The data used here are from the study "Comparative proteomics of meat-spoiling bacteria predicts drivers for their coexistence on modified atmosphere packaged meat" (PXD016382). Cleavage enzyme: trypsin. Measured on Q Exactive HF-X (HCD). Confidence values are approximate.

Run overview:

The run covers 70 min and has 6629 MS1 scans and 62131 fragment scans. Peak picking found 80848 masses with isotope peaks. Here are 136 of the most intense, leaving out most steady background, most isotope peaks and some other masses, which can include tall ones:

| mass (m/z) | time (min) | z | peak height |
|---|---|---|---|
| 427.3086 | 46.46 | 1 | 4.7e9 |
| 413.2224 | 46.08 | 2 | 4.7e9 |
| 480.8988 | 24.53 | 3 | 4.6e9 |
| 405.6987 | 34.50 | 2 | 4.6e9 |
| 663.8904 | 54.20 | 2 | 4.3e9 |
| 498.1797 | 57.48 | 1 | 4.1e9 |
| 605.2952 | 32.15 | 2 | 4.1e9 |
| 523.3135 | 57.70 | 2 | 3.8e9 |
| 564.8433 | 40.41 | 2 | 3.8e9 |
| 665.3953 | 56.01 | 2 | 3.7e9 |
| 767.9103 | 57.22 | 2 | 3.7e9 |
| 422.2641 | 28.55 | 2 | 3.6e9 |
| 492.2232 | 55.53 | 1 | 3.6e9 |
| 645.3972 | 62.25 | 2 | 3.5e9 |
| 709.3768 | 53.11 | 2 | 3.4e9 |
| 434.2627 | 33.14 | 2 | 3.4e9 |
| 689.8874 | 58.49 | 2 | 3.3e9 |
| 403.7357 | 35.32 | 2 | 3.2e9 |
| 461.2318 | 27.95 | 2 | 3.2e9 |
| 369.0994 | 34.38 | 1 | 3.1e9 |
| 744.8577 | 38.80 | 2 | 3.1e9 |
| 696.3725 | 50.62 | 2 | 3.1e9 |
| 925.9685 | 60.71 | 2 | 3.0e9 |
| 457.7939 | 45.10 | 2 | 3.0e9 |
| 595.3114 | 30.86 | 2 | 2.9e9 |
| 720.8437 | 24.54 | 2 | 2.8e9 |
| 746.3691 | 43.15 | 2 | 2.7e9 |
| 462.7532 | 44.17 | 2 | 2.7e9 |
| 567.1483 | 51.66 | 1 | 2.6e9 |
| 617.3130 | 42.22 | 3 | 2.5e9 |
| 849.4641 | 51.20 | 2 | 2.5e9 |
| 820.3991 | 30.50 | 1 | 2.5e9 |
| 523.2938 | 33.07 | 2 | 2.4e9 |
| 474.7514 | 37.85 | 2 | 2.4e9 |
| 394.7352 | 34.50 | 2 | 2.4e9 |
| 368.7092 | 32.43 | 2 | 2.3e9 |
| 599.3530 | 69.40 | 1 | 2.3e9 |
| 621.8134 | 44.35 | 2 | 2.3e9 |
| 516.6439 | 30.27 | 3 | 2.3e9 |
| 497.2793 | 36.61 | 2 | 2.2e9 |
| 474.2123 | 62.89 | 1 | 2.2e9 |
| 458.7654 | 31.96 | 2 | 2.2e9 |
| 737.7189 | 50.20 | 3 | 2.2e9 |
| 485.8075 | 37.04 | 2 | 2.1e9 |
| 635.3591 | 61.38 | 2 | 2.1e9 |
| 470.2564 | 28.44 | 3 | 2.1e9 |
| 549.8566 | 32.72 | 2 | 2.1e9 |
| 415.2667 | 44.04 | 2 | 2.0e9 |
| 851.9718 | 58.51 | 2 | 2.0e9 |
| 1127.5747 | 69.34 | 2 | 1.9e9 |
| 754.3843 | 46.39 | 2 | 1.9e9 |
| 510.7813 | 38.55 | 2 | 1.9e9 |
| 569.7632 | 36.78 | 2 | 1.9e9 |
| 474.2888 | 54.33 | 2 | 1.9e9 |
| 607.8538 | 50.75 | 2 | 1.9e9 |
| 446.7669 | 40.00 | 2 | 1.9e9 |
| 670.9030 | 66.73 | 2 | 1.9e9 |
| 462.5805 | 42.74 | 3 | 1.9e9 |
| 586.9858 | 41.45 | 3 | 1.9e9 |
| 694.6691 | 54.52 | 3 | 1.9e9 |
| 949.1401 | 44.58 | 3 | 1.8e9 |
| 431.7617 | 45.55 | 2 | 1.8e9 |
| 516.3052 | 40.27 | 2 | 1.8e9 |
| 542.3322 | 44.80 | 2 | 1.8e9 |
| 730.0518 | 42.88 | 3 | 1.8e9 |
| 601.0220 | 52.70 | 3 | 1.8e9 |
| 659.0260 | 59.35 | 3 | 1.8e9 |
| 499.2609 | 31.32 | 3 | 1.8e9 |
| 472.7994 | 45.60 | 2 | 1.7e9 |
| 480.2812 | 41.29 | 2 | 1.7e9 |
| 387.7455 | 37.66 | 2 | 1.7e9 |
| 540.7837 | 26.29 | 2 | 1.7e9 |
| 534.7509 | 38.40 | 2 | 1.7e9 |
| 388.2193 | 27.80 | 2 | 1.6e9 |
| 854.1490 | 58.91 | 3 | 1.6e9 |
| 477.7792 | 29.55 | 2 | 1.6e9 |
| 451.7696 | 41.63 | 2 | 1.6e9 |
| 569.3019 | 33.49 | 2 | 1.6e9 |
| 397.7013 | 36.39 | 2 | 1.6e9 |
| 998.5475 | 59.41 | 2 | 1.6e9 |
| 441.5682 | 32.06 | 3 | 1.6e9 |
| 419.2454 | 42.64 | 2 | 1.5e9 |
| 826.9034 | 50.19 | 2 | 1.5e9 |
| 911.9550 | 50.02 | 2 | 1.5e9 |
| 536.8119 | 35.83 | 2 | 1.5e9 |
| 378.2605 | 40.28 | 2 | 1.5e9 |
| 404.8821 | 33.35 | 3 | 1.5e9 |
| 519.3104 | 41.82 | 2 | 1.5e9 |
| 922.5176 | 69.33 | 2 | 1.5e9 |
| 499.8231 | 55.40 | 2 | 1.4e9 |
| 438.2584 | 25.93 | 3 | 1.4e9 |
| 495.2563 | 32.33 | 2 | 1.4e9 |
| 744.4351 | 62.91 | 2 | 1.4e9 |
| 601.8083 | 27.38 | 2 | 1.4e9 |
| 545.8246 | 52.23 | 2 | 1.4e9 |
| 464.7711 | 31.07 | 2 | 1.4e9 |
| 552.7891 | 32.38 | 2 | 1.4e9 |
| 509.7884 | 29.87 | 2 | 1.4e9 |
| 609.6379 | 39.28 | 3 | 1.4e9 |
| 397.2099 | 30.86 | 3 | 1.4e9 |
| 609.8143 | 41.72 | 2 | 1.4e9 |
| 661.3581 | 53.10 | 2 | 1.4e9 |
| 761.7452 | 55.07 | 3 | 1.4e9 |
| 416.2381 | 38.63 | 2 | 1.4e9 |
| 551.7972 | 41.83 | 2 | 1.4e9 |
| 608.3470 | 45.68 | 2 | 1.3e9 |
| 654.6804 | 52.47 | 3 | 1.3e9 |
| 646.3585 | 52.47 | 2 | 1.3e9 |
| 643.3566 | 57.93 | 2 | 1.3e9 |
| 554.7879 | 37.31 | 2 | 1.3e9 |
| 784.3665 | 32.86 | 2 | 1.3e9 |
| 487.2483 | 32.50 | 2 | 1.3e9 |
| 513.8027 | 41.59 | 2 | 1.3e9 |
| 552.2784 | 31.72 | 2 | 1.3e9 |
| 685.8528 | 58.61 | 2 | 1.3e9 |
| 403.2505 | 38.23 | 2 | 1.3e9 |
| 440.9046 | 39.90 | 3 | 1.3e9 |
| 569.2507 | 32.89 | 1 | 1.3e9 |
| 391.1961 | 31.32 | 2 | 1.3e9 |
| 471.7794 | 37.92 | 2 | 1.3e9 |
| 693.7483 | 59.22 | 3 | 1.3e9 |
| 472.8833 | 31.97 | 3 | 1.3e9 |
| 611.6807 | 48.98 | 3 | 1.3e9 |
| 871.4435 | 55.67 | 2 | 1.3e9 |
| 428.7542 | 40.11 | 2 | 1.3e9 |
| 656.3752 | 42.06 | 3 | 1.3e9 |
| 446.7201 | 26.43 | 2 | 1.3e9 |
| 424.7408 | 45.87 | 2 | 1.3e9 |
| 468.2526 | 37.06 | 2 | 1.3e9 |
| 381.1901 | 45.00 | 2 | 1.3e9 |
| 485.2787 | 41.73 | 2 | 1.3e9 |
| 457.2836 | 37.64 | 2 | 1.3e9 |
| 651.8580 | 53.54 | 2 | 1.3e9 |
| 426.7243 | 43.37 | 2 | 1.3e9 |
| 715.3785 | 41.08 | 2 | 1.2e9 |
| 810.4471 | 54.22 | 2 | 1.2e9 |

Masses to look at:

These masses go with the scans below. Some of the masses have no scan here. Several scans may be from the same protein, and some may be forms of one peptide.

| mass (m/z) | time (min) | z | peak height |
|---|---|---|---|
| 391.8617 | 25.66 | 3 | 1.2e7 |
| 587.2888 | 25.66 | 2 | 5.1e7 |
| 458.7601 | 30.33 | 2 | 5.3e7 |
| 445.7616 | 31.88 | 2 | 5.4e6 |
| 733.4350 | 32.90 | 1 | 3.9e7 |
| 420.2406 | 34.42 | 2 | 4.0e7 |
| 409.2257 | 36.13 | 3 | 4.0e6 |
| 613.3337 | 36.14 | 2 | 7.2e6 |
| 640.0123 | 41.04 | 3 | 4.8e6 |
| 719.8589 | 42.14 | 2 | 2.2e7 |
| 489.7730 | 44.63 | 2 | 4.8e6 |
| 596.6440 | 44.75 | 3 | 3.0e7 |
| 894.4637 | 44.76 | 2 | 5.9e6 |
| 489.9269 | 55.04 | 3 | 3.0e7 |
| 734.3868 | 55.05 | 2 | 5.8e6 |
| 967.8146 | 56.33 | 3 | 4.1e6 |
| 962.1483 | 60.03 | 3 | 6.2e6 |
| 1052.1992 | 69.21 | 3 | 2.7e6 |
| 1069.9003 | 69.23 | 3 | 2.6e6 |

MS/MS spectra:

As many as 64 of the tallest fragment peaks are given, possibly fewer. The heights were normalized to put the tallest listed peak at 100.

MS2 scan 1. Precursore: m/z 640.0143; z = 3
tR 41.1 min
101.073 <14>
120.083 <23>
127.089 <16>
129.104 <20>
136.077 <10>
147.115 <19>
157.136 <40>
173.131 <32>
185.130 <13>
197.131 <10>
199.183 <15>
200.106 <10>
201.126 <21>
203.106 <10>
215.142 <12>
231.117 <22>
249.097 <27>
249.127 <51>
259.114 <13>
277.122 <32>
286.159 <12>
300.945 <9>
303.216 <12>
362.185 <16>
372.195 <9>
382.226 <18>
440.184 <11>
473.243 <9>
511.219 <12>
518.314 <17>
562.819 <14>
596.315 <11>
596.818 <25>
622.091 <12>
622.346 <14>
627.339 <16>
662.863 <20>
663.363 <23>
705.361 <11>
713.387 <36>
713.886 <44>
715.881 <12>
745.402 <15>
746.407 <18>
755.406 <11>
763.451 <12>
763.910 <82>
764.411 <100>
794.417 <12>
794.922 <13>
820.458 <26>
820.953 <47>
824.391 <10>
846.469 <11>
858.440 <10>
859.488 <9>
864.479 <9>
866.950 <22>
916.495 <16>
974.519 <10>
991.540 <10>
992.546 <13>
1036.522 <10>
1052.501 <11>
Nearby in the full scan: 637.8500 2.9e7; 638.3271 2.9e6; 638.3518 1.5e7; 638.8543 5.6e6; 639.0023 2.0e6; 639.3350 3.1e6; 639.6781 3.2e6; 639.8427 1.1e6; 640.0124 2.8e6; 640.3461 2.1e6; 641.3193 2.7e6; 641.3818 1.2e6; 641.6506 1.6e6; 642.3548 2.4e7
Peptide matches:
  EFITTAEHQDLLTNRK isolated at M+2 | high
Protein: Hydroxymethylglutaryl-CoA synthase (RAK27_11100, A0AAW9K688)
Ions assigned:
mz,ion
101.073,Imm-Q
120.083,Imm-F
129.104,y(1)-H2O
147.115,y(1)
249.127,a(2)
259.114,b(2)-H2O
277.122,b(2)
303.216,y(2)
372.195,b(3)-H2O
473.243,b(4)-H2O
518.314,y(4)
562.819,y(9)++
627.339,y(10)++
662.863,y(11)++
663.363,y(11)++ 13C
713.387,y(12)++
713.886,y(12)++ 13C
755.406,y(13)-NH3++
763.910,y(13)++
764.411,y(13)++ 13C
820.458,y(14)++
820.953,y(14)++ 13C

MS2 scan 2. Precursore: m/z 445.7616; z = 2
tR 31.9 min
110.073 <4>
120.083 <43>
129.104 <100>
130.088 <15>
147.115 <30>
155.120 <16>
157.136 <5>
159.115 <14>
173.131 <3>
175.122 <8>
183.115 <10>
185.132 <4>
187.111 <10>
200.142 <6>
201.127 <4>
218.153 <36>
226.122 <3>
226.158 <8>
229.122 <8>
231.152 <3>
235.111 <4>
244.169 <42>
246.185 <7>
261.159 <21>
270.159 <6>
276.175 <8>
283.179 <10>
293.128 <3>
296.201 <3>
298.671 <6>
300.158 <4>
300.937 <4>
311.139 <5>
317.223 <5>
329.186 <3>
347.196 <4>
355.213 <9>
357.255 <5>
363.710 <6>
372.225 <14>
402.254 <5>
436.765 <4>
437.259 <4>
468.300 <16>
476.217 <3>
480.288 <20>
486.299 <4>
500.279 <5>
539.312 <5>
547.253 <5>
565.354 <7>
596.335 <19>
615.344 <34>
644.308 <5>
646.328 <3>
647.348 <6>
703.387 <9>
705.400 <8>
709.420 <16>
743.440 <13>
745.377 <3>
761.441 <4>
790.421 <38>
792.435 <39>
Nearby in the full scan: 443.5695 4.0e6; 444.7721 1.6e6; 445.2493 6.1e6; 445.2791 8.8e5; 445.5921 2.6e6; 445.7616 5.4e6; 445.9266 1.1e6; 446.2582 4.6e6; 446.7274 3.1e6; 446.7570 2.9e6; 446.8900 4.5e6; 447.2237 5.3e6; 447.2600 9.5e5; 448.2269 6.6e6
Peptide matches:
  FKEELPK | fairly high
Protein: Hydroxymethylglutaryl-CoA synthase (RAK27_11100, A0AAW9K688)
Ions assigned:
mz,ion
120.083,Imm-F
129.104,y(1)-H2O
130.088,y(1)-NH3
147.115,y(1)
226.158,y(2)-H2O
244.169,y(2)
276.175,b(2)
357.255,y(3)
363.710,y(6)-NH3++
372.225,y(6)++
486.299,y(4)
500.279,int. KEEL
615.344,y(5)
647.348,b(5)
743.440,y(6)

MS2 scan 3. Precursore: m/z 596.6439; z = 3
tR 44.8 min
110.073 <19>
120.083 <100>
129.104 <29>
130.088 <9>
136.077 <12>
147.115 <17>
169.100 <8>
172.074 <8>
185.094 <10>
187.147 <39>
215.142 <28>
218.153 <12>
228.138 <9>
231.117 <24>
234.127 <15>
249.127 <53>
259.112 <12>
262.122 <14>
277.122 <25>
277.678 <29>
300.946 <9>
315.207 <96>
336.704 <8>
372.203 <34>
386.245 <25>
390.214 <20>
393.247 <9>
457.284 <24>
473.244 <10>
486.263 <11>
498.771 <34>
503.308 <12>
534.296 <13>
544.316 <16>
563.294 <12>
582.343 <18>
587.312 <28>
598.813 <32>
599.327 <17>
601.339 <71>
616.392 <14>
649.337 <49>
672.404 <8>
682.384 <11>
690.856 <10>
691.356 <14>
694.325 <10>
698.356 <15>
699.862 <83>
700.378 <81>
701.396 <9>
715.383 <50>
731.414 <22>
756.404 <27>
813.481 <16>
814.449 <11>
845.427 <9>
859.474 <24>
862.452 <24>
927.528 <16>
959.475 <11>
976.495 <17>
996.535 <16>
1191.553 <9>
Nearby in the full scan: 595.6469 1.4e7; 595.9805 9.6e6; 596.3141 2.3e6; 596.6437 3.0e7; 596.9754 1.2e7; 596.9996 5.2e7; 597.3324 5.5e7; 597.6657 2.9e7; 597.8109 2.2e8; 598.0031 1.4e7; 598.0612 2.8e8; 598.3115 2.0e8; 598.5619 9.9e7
Peptide matches:
  EFITTAEHQDLLTNR | high
Protein: Hydroxymethylglutaryl-CoA synthase (RAK27_11100, A0AAW9K688)
Ions assigned:
mz,ion
110.073,Imm-H
120.083,Imm-F
249.127,a(2)
259.112,b(2)-H2O
277.122,b(2)
372.203,y(3)-H2O
390.214,y(3)
473.244,b(4)-H2O
498.771,y(8)++
563.294,y(9)++
598.813,y(10)++
616.392,y(5)
649.337,y(11)++
690.856,b(12)-H2O++
691.356,b(12)-H2O++ 13C
699.862,b(12)++
731.414,y(6)
756.404,y(13)++
859.474,y(7)
996.535,y(8)
Another precursor seems to contribute: ITKEDILNFNGSAAPAK (3+), giving y(1) 147.115, b(2) 215.142, y(2) 218.153, y(3) 315.207, y(4) 386.245, y(5) 457.284, y(6) 544.316, b(5) 587.312, y(7) 601.339, y(8) 715.383, b(7) 813.481, y(9) 862.452, b(8) 927.528, y(10) 976.495

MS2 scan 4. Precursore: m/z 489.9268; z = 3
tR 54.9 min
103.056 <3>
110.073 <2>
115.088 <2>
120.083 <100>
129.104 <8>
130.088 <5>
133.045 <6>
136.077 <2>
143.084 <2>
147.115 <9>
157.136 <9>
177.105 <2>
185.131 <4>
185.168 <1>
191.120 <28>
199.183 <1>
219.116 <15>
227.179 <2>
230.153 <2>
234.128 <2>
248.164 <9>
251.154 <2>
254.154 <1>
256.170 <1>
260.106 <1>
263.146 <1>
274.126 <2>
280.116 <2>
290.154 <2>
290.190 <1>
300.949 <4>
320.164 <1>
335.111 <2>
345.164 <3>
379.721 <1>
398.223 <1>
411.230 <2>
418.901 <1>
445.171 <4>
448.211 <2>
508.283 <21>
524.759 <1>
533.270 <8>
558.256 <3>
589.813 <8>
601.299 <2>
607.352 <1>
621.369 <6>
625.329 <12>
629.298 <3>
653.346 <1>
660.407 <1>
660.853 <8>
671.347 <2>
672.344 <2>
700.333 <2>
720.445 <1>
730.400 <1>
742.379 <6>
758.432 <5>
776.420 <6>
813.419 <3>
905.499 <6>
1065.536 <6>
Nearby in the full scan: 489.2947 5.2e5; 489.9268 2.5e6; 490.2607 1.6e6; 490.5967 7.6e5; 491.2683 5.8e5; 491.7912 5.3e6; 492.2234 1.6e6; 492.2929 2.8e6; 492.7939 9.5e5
Peptide matches:
  FAALC[+57.0215]FHLPYTK | high
Protein: Hydroxymethylglutaryl-CoA synthase (RAK27_11100, A0AAW9K688)
Ions assigned:
mz,ion
110.073,Imm-H
115.088,int. AA-CO
120.083,Imm-F
129.104,y(1)-H2O
130.088,y(1)-NH3
133.045,Imm-C(cam)
136.077,Imm-Y
143.084,int. AA
147.115,y(1)
157.136,int. AL-CO
185.131,int. AL
191.120,a(2)
219.116,b(2)
230.153,y(2)-H2O
248.164,y(2)
251.154,int. HL
256.170,int. AAL
274.126,int. LC[+57.0215]
290.154,b(3)
345.164,int. ALC[+57.0215]
379.721,y(6)++
398.223,int. FHL
411.230,y(3)
445.171,int. C[+57.0215]FH
508.283,y(4)
524.759,y(8)-NH3++
533.270,y(8)++
558.256,int. LC[+57.0215]FH
589.813,y(9)++
621.369,y(5)
625.329,y(10)++
660.853,y(11)++
758.432,y(6)
905.499,y(7)
1065.536,y(8)

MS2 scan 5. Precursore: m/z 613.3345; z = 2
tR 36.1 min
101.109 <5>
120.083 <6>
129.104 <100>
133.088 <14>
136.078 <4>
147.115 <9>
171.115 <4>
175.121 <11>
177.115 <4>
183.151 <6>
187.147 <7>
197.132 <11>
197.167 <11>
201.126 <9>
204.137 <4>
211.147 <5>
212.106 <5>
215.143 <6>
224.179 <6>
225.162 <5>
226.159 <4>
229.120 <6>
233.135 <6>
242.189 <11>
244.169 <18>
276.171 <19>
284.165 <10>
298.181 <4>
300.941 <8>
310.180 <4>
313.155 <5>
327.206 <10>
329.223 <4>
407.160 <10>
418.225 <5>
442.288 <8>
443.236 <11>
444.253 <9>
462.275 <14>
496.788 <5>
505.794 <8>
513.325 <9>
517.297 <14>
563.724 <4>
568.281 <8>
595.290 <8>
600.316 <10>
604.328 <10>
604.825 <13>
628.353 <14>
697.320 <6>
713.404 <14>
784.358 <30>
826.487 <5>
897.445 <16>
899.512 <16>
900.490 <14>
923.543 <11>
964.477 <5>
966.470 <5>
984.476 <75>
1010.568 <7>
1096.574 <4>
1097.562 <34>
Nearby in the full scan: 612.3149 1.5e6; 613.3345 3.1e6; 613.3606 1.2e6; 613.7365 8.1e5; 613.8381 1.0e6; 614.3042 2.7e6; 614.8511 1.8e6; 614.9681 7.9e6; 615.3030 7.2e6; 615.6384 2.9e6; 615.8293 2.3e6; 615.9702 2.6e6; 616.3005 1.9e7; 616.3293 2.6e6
Peptide matches:
  KLSISEYETR | high
Protein: Hydroxymethylglutaryl-CoA synthase (RAK27_11100, A0AAW9K688)
Ions assigned:
mz,ion
101.109,a(1)
136.078,Imm-Y
175.121,y(1)
224.179,b(2)-H2O
225.162,b(2)-NH3
242.189,b(2)
276.171,y(2)
329.223,b(3)
568.281,y(4)
604.328,prec-H2O++
604.825,prec-NH3++
697.320,y(5)
784.358,y(6)
897.445,y(7)
966.470,y(8)-H2O
984.476,y(8)
1097.562,y(9)
Another precursor seems to contribute: LTSPIISTHAGK (2+), giving y(1) 147.115, y(2) 204.137, b(2) 215.143, y(6) 600.316, y(7) 713.404, y(8) 826.487, y(9) 923.543

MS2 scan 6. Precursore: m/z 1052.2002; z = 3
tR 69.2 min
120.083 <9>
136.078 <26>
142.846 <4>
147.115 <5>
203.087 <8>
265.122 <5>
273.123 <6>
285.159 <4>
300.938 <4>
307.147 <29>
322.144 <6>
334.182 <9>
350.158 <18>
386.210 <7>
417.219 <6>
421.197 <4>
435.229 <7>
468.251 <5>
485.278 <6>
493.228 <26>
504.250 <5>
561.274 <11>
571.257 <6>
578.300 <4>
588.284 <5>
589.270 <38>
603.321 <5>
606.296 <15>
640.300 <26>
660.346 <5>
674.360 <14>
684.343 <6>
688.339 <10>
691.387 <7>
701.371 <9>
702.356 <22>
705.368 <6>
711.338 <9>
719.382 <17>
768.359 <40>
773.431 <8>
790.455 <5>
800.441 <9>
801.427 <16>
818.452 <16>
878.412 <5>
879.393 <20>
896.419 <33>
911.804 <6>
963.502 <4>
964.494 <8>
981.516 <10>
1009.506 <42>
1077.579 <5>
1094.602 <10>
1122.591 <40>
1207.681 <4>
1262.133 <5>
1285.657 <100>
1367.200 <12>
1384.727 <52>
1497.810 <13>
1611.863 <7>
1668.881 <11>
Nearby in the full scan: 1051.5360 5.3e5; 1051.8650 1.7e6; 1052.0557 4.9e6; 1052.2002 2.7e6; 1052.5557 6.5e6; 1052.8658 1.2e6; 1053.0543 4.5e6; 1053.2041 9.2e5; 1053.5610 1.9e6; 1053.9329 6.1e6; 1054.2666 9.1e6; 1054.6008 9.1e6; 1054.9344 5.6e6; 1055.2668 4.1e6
Peptide matches:
  MAFAPITQDAVTMGANAALNFLTEEDRQK isolated at M+1 | low
Protein: Hydroxymethylglutaryl-CoA synthase (RAK27_11100, A0AAW9K688), if the peptide is right
Ions assigned:
mz,ion
120.083,Imm-F
147.115,y(1)
203.087,b(2)
350.158,b(3)
421.197,b(4)
1262.133,y(23)++
1367.200,y(25)++

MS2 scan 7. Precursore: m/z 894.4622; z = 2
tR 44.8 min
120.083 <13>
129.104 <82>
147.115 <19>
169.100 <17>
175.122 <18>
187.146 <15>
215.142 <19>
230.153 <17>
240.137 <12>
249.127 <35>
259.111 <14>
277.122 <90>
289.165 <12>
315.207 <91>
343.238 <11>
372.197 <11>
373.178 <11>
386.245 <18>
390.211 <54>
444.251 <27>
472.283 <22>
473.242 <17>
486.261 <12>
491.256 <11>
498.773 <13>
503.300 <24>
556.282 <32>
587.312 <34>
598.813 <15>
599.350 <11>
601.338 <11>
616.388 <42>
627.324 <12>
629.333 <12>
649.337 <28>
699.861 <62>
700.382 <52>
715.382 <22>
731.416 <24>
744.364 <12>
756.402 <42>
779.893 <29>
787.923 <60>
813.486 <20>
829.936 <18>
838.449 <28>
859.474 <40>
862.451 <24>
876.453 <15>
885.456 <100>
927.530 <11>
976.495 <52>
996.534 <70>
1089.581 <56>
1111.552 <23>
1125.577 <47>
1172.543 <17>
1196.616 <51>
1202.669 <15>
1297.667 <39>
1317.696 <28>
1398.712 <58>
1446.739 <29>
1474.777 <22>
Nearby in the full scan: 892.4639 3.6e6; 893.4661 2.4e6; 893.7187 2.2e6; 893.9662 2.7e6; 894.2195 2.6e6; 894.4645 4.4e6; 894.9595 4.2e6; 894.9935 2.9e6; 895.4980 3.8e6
Same neutral mass as scan 3, at another charge and at about the same time. Recurring here: that scan's y(5), y(6), y(7), y(8), y(8)++, y(10)++, y(11)++ and y(13)++.
Peptide matches:
  EFITTAEHQDLLTNR | high
Protein: Hydroxymethylglutaryl-CoA synthase (RAK27_11100, A0AAW9K688)
Ions assigned:
mz,ion
120.083,Imm-F
175.122,y(1)
249.127,a(2)
259.111,b(2)-H2O
277.122,b(2)
289.165,y(2)
372.197,b(3)-H2O
390.211,y(3)
473.242,b(4)-H2O
491.256,b(4)
498.773,y(8)++
503.300,y(4)
598.813,y(10)++
616.388,y(5)
649.337,y(11)++
699.861,b(12)++
731.416,y(6)
756.402,y(13)++
829.936,y(14)++
859.474,y(7)
885.456,prec-H2O++
996.534,y(8)
1125.577,y(9)
1172.543,b(10)
1196.616,y(10)
1297.667,y(11)
1398.712,b(12)
Another precursor seems to contribute: ITKEDILNFNGSAAPAK (2+), giving y(1) 147.115, b(2) 215.142, y(3) 315.207, b(3) 343.238, y(4) 386.245, b(4) 472.283, b(5) 587.312, y(7) 601.338, y(8) 715.382, b(7) 813.486, y(9) 862.451, b(8) 927.530, y(10) 976.495, y(11) 1089.581, y(12) 1202.669, y(13) 1317.696, y(14) 1446.739, b(14) 1474.777

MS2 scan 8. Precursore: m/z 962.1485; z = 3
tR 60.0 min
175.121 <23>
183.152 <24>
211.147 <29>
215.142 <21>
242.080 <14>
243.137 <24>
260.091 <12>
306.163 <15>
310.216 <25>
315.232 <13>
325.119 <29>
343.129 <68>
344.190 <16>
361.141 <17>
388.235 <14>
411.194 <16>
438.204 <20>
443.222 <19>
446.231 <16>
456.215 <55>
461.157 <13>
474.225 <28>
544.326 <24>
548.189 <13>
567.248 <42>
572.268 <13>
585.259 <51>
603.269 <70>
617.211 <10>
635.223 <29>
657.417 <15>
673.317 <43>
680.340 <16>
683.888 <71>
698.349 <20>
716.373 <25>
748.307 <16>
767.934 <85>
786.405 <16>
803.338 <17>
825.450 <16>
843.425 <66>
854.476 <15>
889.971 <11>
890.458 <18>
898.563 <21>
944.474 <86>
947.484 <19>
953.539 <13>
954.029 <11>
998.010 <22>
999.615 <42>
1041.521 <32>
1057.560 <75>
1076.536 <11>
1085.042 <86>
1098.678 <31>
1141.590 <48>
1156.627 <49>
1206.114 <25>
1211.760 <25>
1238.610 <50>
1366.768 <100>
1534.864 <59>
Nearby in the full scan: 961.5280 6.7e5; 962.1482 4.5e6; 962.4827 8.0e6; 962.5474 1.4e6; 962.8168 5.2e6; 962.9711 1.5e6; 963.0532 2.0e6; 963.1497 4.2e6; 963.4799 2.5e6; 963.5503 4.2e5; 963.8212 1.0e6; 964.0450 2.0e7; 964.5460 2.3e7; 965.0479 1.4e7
Peptide matches:
  DGSTLEISSTDEDPAPIVLTGITEHMR | high
Protein: Hydroxymethylglutaryl-CoA synthase (RAK27_11100, A0AAW9K688)
Ions assigned:
mz,ion
175.121,y(1)
183.152,int. PI-CO
211.147,int. PI
215.142,int. TL
242.080,b(3)-H2O
243.137,int. LE
260.091,b(3)
306.163,y(2)
310.216,int. PIV
343.129,b(4)-H2O
361.141,b(4)
443.222,y(3)
446.231,a(5)
456.215,b(5)-H2O
461.157,int. TDED
474.225,b(5)
572.268,y(4)
585.259,b(6)-H2O
603.269,b(6)
673.317,y(5)
683.888,y(12)++
698.349,b(7)-H2O
767.934,y(14)++
786.405,y(6)
825.450,y(15)++
843.425,y(7)
889.971,y(16)++
944.474,y(8)
947.484,y(17)++
998.010,y(18)++
1041.521,y(19)++
1057.560,y(9)
1076.536,y(20)-NH3++
1085.042,y(20)++
1141.590,y(21)++
1156.627,y(10)
1206.114,y(22)++
1366.768,y(12)
1534.864,y(14)

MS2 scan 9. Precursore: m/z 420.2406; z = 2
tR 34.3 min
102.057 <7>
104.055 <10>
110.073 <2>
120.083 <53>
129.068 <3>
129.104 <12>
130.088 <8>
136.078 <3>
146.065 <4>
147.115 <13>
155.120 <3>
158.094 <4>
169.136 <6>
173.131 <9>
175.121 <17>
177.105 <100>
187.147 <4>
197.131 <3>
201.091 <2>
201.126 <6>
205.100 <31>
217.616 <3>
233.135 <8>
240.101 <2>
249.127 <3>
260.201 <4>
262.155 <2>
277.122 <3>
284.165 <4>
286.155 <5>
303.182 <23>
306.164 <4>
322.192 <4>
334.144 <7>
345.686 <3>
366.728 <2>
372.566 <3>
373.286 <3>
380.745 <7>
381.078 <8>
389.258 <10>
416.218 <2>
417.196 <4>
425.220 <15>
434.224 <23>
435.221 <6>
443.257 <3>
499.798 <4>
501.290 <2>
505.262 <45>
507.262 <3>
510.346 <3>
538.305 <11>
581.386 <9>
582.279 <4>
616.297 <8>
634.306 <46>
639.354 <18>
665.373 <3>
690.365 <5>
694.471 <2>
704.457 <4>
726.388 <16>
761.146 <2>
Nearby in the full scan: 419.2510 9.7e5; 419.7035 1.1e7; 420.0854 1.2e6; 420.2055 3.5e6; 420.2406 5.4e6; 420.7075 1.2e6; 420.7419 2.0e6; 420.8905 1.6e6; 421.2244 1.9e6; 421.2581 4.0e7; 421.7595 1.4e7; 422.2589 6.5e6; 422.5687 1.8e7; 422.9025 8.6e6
Peptide matches:
  LSTLYSR | high
Protein: Hydroxymethylglutaryl-CoA synthase (RAK27_11100, A0AAW9K688)
Ions assigned:
mz,ion
136.078,Imm-Y
158.094,y(1)-NH3
173.131,a(2)
175.121,y(1)
201.126,b(2)
262.155,y(2)
284.165,b(3)-H2O
425.220,y(3)
538.305,y(4)
639.354,y(5)
726.388,y(6)
Another precursor seems to contribute: GFEAMGAR (2+), giving b(2) 205.100, y(3) 303.182, b(3) 334.144, y(4) 434.224, y(5) 505.262, y(6) 634.306

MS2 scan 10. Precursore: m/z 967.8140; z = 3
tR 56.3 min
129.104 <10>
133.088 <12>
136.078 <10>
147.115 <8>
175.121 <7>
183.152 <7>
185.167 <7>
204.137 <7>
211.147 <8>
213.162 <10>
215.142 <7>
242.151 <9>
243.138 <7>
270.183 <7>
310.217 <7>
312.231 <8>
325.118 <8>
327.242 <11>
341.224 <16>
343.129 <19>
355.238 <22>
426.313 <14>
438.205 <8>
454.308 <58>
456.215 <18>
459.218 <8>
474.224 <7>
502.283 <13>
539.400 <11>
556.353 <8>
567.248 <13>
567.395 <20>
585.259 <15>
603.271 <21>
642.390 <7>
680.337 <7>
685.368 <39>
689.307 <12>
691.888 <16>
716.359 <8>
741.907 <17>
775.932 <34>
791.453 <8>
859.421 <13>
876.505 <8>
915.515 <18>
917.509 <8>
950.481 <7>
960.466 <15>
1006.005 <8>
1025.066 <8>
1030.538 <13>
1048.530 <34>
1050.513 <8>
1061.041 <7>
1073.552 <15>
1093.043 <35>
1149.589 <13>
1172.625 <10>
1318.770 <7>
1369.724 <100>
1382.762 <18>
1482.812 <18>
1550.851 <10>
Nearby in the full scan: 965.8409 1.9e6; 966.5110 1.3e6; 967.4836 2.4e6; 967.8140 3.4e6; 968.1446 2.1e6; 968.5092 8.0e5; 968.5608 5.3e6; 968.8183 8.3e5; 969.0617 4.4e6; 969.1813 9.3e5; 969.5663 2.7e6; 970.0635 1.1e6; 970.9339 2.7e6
Peptide matches:
  DGSTLEISSTDEDPAPIVLTGITEHM[+15.9949]R isolated at M+1 | high
Protein: Hydroxymethylglutaryl-CoA synthase (RAK27_11100, A0AAW9K688)
Ions assigned:
mz,ion
175.121,y(1)
310.217,int. PIV
343.129,b(4)-H2O
456.215,b(5)-H2O
459.218,y(3)
474.224,b(5)
585.259,b(6)-H2O
603.271,b(6)
689.307,y(5)
691.888,y(12)++
716.359,b(7)
775.932,y(14)++
859.421,y(7)
960.466,y(8)
1006.005,y(18)++
1061.041,y(20)-CH4SO++
1073.552,y(9)
1093.043,y(20)++
1149.589,y(21)++
1172.625,y(10)
1318.770,y(12)-CH4SO
1382.762,y(12)
1550.851,y(14)

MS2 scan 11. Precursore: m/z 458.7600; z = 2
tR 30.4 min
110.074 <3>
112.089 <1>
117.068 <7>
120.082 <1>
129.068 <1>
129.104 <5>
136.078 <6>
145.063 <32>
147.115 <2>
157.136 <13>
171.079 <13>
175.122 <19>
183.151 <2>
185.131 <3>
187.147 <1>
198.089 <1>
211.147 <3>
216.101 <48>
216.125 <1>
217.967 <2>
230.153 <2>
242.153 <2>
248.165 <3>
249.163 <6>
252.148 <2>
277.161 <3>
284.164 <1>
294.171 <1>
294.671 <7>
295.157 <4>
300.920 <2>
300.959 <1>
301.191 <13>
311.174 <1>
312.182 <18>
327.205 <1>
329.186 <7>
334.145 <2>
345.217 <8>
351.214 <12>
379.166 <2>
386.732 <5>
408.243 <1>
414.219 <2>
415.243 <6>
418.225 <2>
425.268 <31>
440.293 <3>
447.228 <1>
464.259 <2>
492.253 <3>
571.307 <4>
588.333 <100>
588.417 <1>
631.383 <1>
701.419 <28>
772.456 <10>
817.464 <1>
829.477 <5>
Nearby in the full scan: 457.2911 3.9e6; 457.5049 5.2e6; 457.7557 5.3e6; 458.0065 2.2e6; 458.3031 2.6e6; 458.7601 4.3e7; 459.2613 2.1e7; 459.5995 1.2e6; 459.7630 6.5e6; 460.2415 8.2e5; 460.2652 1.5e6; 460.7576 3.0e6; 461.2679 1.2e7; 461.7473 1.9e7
Peptide matches:
  SGAIYIHR | high
Protein: Hydroxymethylglutaryl-CoA synthase (RAK27_11100, A0AAW9K688)
Ions assigned:
mz,ion
110.074,Imm-H
112.089,Imm-R-NH3
117.068,a(2)
129.068,int. GA
136.078,Imm-Y
145.063,b(2)
157.136,int. AI-CO
175.122,y(1)
185.131,int. AI
198.089,b(3)-H2O
216.101,b(3)
242.153,int. GAI
249.163,int. IY-CO
277.161,int. IY
294.171,y(2)-H2O
294.671,y(4)++
295.157,y(2)-NH3
301.191,a(4)
311.174,b(4)-H2O
312.182,y(2)
329.186,b(4)
351.214,y(5)++
386.732,y(6)++
408.243,y(3)-NH3
414.219,int. YIH
415.243,y(7)++
425.268,y(3)
464.259,a(5)
492.253,b(5)
571.307,y(4)-NH3
588.333,y(4)
701.419,y(5)
772.456,y(6)
829.477,y(7)

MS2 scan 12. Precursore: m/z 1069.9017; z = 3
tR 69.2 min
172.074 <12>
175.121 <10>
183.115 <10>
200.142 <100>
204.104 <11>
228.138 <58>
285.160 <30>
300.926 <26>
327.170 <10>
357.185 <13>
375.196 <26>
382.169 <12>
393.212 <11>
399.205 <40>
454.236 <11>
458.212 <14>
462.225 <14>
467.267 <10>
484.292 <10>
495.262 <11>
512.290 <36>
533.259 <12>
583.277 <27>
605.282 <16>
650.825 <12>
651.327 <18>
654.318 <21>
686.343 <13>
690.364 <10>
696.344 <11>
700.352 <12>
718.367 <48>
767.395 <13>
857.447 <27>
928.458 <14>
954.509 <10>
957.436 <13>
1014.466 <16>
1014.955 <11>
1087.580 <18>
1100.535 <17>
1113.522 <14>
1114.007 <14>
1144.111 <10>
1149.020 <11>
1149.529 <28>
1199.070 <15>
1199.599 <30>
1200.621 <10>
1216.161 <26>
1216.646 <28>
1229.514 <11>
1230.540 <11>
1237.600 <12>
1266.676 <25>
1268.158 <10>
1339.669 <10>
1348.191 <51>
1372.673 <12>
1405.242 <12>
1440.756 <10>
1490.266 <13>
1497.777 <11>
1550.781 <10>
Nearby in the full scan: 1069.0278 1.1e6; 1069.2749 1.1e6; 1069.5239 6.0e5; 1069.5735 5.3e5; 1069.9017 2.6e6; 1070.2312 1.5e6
Peptide matches:
  NIGNIYTGSLYLSFISLLDHQPNLAAEDK isolated at M+1 | fairly high
Protein: Hydroxymethylglutaryl-CoA synthase (RAK27_11100, A0AAW9K688)
Ions assigned:
mz,ion
172.074,int. GN
200.142,a(2)
228.138,b(2)
285.160,b(3)
382.169,b(4)-NH3
399.205,b(4)
462.225,y(4)
467.267,int. PNLAA
484.292,a(5)
495.262,b(5)-NH3
512.290,b(5)
533.259,y(5)
767.395,y(14)-NH3++
857.447,y(8)
1087.580,y(19)++
1144.111,y(20)++
1216.161,y(22)++
1237.600,y(11)
1266.676,y(23)++
1339.669,y(24)-NH3++
1348.191,y(24)++
1490.266,y(27)++
1550.781,y(14)

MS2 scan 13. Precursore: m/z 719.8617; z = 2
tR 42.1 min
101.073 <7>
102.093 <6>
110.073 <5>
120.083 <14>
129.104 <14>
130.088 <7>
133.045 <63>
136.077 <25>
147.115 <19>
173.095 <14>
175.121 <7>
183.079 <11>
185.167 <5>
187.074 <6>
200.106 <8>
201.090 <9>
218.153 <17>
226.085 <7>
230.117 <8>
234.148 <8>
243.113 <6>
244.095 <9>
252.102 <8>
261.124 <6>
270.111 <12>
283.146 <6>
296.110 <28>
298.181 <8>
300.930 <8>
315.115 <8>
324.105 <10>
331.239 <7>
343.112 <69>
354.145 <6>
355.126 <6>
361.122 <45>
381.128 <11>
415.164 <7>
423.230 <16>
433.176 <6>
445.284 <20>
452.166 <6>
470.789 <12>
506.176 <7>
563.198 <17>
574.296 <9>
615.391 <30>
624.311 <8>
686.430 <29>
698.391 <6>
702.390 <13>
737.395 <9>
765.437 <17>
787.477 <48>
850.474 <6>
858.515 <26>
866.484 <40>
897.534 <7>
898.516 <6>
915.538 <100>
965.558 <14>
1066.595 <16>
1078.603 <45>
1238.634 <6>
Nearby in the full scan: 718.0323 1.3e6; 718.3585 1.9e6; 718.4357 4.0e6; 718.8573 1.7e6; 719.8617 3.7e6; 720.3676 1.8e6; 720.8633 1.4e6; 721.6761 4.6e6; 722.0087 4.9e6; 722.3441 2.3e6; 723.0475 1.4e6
Peptide matches:
  EAC[+57.0215]YGATAGINLAK | high
Protein: Hydroxymethylglutaryl-CoA synthase (RAK27_11100, A0AAW9K688)
Ions assigned:
mz,ion
129.104,y(1)-H2O
130.088,y(1)-NH3
133.045,Imm-C(cam)
136.077,Imm-Y
147.115,y(1)
173.095,a(2)
183.079,b(2)-H2O
201.090,b(2)
218.153,y(2)
230.117,int. GAT
296.110,int. C[+57.0215]Y-CO
324.105,int. C[+57.0215]Y
331.239,y(3)
343.112,b(3)-H2O
361.122,b(3)
381.128,int. C[+57.0215]YG
445.284,y(4)
452.166,int. AC[+57.0215]YG
506.176,b(4)-H2O
563.198,b(5)-H2O
615.391,y(6)
686.430,y(7)
787.477,y(8)
858.515,y(9)
897.534,y(10)-H2O
898.516,y(10)-NH3
915.538,y(10)
1078.603,y(11)
1238.634,y(12)
Another precursor seems to contribute: ADGQTVTGGSILYR (2+), giving y(1) 175.121, b(2) 187.074, b(3) 244.095, y(7) 765.437, y(8) 866.484, y(9) 965.558

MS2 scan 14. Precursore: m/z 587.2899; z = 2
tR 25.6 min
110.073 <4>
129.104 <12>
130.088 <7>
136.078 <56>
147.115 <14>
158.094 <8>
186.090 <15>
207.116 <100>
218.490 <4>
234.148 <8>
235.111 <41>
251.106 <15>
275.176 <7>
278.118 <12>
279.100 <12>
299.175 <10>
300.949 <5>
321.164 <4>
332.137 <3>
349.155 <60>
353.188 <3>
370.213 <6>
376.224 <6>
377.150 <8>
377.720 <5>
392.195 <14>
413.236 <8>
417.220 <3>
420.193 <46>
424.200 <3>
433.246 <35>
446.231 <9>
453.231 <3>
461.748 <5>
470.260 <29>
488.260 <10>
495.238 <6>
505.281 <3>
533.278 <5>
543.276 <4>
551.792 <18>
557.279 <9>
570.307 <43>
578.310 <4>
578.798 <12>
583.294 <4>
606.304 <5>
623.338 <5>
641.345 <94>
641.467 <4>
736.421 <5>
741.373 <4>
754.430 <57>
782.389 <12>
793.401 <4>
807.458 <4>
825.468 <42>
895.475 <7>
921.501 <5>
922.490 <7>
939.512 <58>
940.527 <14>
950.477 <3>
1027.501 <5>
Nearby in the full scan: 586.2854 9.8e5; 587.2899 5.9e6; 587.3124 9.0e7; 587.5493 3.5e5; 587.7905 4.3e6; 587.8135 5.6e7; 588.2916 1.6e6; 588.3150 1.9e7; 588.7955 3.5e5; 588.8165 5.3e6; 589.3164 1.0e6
Peptide matches:
  DYIAQHPDSK | fairly high
Protein: Hydroxymethylglutaryl-CoA synthase (RAK27_11100, A0AAW9K688)
Ions assigned:
mz,ion
110.073,Imm-H
129.104,y(1)-H2O
130.088,y(1)-NH3
136.078,Imm-Y
147.115,y(1)
234.148,y(2)
251.106,a(2)
279.100,b(2)
446.231,y(4)
583.294,y(5)
782.389,y(7)
895.475,y(8)
Another precursor seems to contribute: AYNAIAHGTGAK (2+), giving b(2) 235.111, y(3) 275.176, b(3) 349.155, y(4) 376.224, b(4) 420.193, y(5) 433.246, b(5) 533.278, y(6) 570.307, y(7) 641.345, b(7) 741.373, y(8) 754.430, y(9) 825.468, y(10) 939.512

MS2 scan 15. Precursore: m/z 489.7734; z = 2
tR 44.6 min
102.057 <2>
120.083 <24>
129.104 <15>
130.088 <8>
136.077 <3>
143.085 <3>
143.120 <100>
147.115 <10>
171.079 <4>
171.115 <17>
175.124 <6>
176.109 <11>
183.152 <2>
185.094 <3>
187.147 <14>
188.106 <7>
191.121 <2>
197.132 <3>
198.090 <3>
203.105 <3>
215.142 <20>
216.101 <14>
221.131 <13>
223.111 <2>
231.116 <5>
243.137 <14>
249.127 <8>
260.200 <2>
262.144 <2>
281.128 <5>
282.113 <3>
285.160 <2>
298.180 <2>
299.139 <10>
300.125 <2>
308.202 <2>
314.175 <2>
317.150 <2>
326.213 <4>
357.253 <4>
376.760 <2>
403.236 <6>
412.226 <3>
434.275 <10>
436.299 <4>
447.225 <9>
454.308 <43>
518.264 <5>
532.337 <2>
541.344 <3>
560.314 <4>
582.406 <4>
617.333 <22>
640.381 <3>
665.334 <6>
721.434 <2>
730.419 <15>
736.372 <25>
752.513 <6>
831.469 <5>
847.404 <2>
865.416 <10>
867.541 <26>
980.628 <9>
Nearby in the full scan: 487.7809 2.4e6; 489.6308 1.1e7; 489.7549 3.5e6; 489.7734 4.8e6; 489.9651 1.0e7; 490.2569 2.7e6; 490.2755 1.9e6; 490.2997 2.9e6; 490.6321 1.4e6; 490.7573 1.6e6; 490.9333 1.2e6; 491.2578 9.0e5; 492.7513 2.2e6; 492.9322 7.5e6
Peptide matches:
  FTIGIGQDK | high
Protein: Hydroxymethylglutaryl-CoA synthase (RAK27_11100, A0AAW9K688)
Ions assigned:
mz,ion
120.083,Imm-F
129.104,y(1)-H2O
130.088,y(1)-NH3
147.115,y(1)
221.131,a(2)
231.116,b(2)-H2O
249.127,b(2)
262.144,y(2)
447.225,y(4)
560.314,y(5)
617.333,y(6)
730.419,y(7)
831.469,y(8)
Another precursor seems to contribute: IEAFDIDR (2+), giving b(2) 243.137, b(3) 314.175, y(3) 403.236, y(4) 518.264, y(5) 665.334, y(6) 736.372, y(7) 865.416

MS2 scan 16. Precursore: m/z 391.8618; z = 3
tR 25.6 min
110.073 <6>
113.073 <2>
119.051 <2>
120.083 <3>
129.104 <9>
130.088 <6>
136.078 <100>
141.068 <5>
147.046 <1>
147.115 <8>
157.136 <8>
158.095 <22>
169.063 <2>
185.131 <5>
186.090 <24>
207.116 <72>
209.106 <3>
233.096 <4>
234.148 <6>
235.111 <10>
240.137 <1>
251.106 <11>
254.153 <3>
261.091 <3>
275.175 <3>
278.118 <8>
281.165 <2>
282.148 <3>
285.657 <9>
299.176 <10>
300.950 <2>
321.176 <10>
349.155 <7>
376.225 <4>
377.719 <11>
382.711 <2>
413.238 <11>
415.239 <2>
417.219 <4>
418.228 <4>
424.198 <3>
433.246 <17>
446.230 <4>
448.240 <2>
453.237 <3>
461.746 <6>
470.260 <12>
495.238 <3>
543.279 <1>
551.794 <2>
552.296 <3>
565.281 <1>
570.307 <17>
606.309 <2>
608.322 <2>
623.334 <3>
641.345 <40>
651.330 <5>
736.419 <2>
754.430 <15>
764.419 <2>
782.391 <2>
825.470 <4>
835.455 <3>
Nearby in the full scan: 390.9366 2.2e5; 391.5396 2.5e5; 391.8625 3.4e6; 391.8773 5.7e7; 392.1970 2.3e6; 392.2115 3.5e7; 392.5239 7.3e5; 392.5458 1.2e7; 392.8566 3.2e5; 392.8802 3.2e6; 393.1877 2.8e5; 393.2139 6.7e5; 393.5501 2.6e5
Same neutral mass as scan 14, at another charge and at about the same time. Shared peaks include scan 14's y(1), y(2), y(4) and y(7).
Peptide matches:
  DYIAQHPDSK | high
Protein: Hydroxymethylglutaryl-CoA synthase (RAK27_11100, A0AAW9K688)
Ions assigned:
mz,ion
110.073,Imm-H
129.104,y(1)-H2O
130.088,y(1)-NH3
136.078,Imm-Y
147.115,y(1)
234.148,y(2)
251.106,a(2)
261.091,b(2)-H2O
446.230,y(4)
448.240,y(8)++
565.281,y(5)-H2O
782.391,y(7)

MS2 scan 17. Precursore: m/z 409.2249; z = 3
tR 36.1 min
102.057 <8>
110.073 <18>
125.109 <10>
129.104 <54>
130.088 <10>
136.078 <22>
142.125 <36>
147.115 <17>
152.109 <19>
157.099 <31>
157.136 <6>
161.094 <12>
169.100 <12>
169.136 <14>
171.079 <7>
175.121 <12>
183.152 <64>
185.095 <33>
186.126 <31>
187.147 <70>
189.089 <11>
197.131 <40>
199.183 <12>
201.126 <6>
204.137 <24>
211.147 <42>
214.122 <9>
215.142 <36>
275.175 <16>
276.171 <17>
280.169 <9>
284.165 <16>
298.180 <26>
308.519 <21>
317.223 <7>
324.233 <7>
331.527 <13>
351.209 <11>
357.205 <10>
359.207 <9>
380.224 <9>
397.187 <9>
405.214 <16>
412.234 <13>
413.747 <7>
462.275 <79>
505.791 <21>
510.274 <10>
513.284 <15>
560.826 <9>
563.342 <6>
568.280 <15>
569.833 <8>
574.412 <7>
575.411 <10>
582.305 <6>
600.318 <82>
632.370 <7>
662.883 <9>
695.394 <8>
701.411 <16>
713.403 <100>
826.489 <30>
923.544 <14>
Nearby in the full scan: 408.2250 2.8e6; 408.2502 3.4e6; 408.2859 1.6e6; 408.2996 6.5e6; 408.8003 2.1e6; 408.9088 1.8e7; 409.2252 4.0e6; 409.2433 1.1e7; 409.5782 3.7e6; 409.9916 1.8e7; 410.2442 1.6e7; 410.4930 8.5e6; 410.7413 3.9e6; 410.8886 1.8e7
Same neutral mass as scan 5, at another charge and at about the same time. Recurring here: scan 5's y(1), y(2) and y(4).
Peptide matches:
  KLSISEYETR | fairly high
Protein: Hydroxymethylglutaryl-CoA synthase (RAK27_11100, A0AAW9K688)
Ions assigned:
mz,ion
136.078,Imm-Y
175.121,y(1)
276.171,y(2)
405.214,y(3)
568.280,y(4)

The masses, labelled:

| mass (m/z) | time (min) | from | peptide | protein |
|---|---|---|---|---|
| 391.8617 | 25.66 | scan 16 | DYIAQHPDSK | Hydroxymethylglutaryl-CoA synthase (A0AAW9K688) |
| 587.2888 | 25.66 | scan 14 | DYIAQHPDSK | Hydroxymethylglutaryl-CoA synthase (A0AAW9K688) |
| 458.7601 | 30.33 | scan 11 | SGAIYIHR | Hydroxymethylglutaryl-CoA synthase (A0AAW9K688) |
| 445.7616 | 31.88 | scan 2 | FKEELPK | Hydroxymethylglutaryl-CoA synthase (A0AAW9K688) |
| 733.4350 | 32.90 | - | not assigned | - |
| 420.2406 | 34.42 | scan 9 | LSTLYSR | Hydroxymethylglutaryl-CoA synthase (A0AAW9K688) |
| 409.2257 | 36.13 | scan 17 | KLSISEYETR | Hydroxymethylglutaryl-CoA synthase (A0AAW9K688) |
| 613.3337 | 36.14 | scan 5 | KLSISEYETR | Hydroxymethylglutaryl-CoA synthase (A0AAW9K688) |
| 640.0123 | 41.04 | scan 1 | EFITTAEHQDLLTNRK isolated at M+2 | Hydroxymethylglutaryl-CoA synthase (A0AAW9K688) |
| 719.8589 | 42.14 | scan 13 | EAC[+57.0215]YGATAGINLAK | Hydroxymethylglutaryl-CoA synthase (A0AAW9K688) |
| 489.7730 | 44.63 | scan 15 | FTIGIGQDK | Hydroxymethylglutaryl-CoA synthase (A0AAW9K688) |
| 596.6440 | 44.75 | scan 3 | EFITTAEHQDLLTNR | Hydroxymethylglutaryl-CoA synthase (A0AAW9K688) |
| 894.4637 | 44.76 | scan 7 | EFITTAEHQDLLTNR | Hydroxymethylglutaryl-CoA synthase (A0AAW9K688) |
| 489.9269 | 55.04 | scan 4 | FAALC[+57.0215]FHLPYTK | Hydroxymethylglutaryl-CoA synthase (A0AAW9K688) |
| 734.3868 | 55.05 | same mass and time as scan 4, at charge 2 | FAALC[+57.0215]FHLPYTK | Hydroxymethylglutaryl-CoA synthase (A0AAW9K688) |
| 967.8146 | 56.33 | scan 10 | DGSTLEISSTDEDPAPIVLTGITEHM[+15.9949]R isolated at M+1 | Hydroxymethylglutaryl-CoA synthase (A0AAW9K688) |
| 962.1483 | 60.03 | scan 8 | DGSTLEISSTDEDPAPIVLTGITEHMR | Hydroxymethylglutaryl-CoA synthase (A0AAW9K688) |
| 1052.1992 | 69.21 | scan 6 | MAFAPITQDAVTMGANAALNFLTEEDRQK isolated at M+1 (uncertain) | Hydroxymethylglutaryl-CoA synthase (A0AAW9K688), if the peptide is right |
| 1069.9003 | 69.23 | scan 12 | NIGNIYTGSLYLSFISLLDHQPNLAAEDK isolated at M+1 | Hydroxymethylglutaryl-CoA synthase (A0AAW9K688) |

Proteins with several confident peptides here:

- Scans 1, 2, 3, 4, 5, 7, 8, 9, 10, 11, 12, 13, 14, 15, 16 and 17: 12 peptides of Hydroxymethylglutaryl-CoA synthase (RAK27_11100, A0AAW9K688). These scans cover residues 33-41, 87-94, 109-132, 227-238, 265-300 and 325-384 of its 390 residues. Scan 6 may belong here too.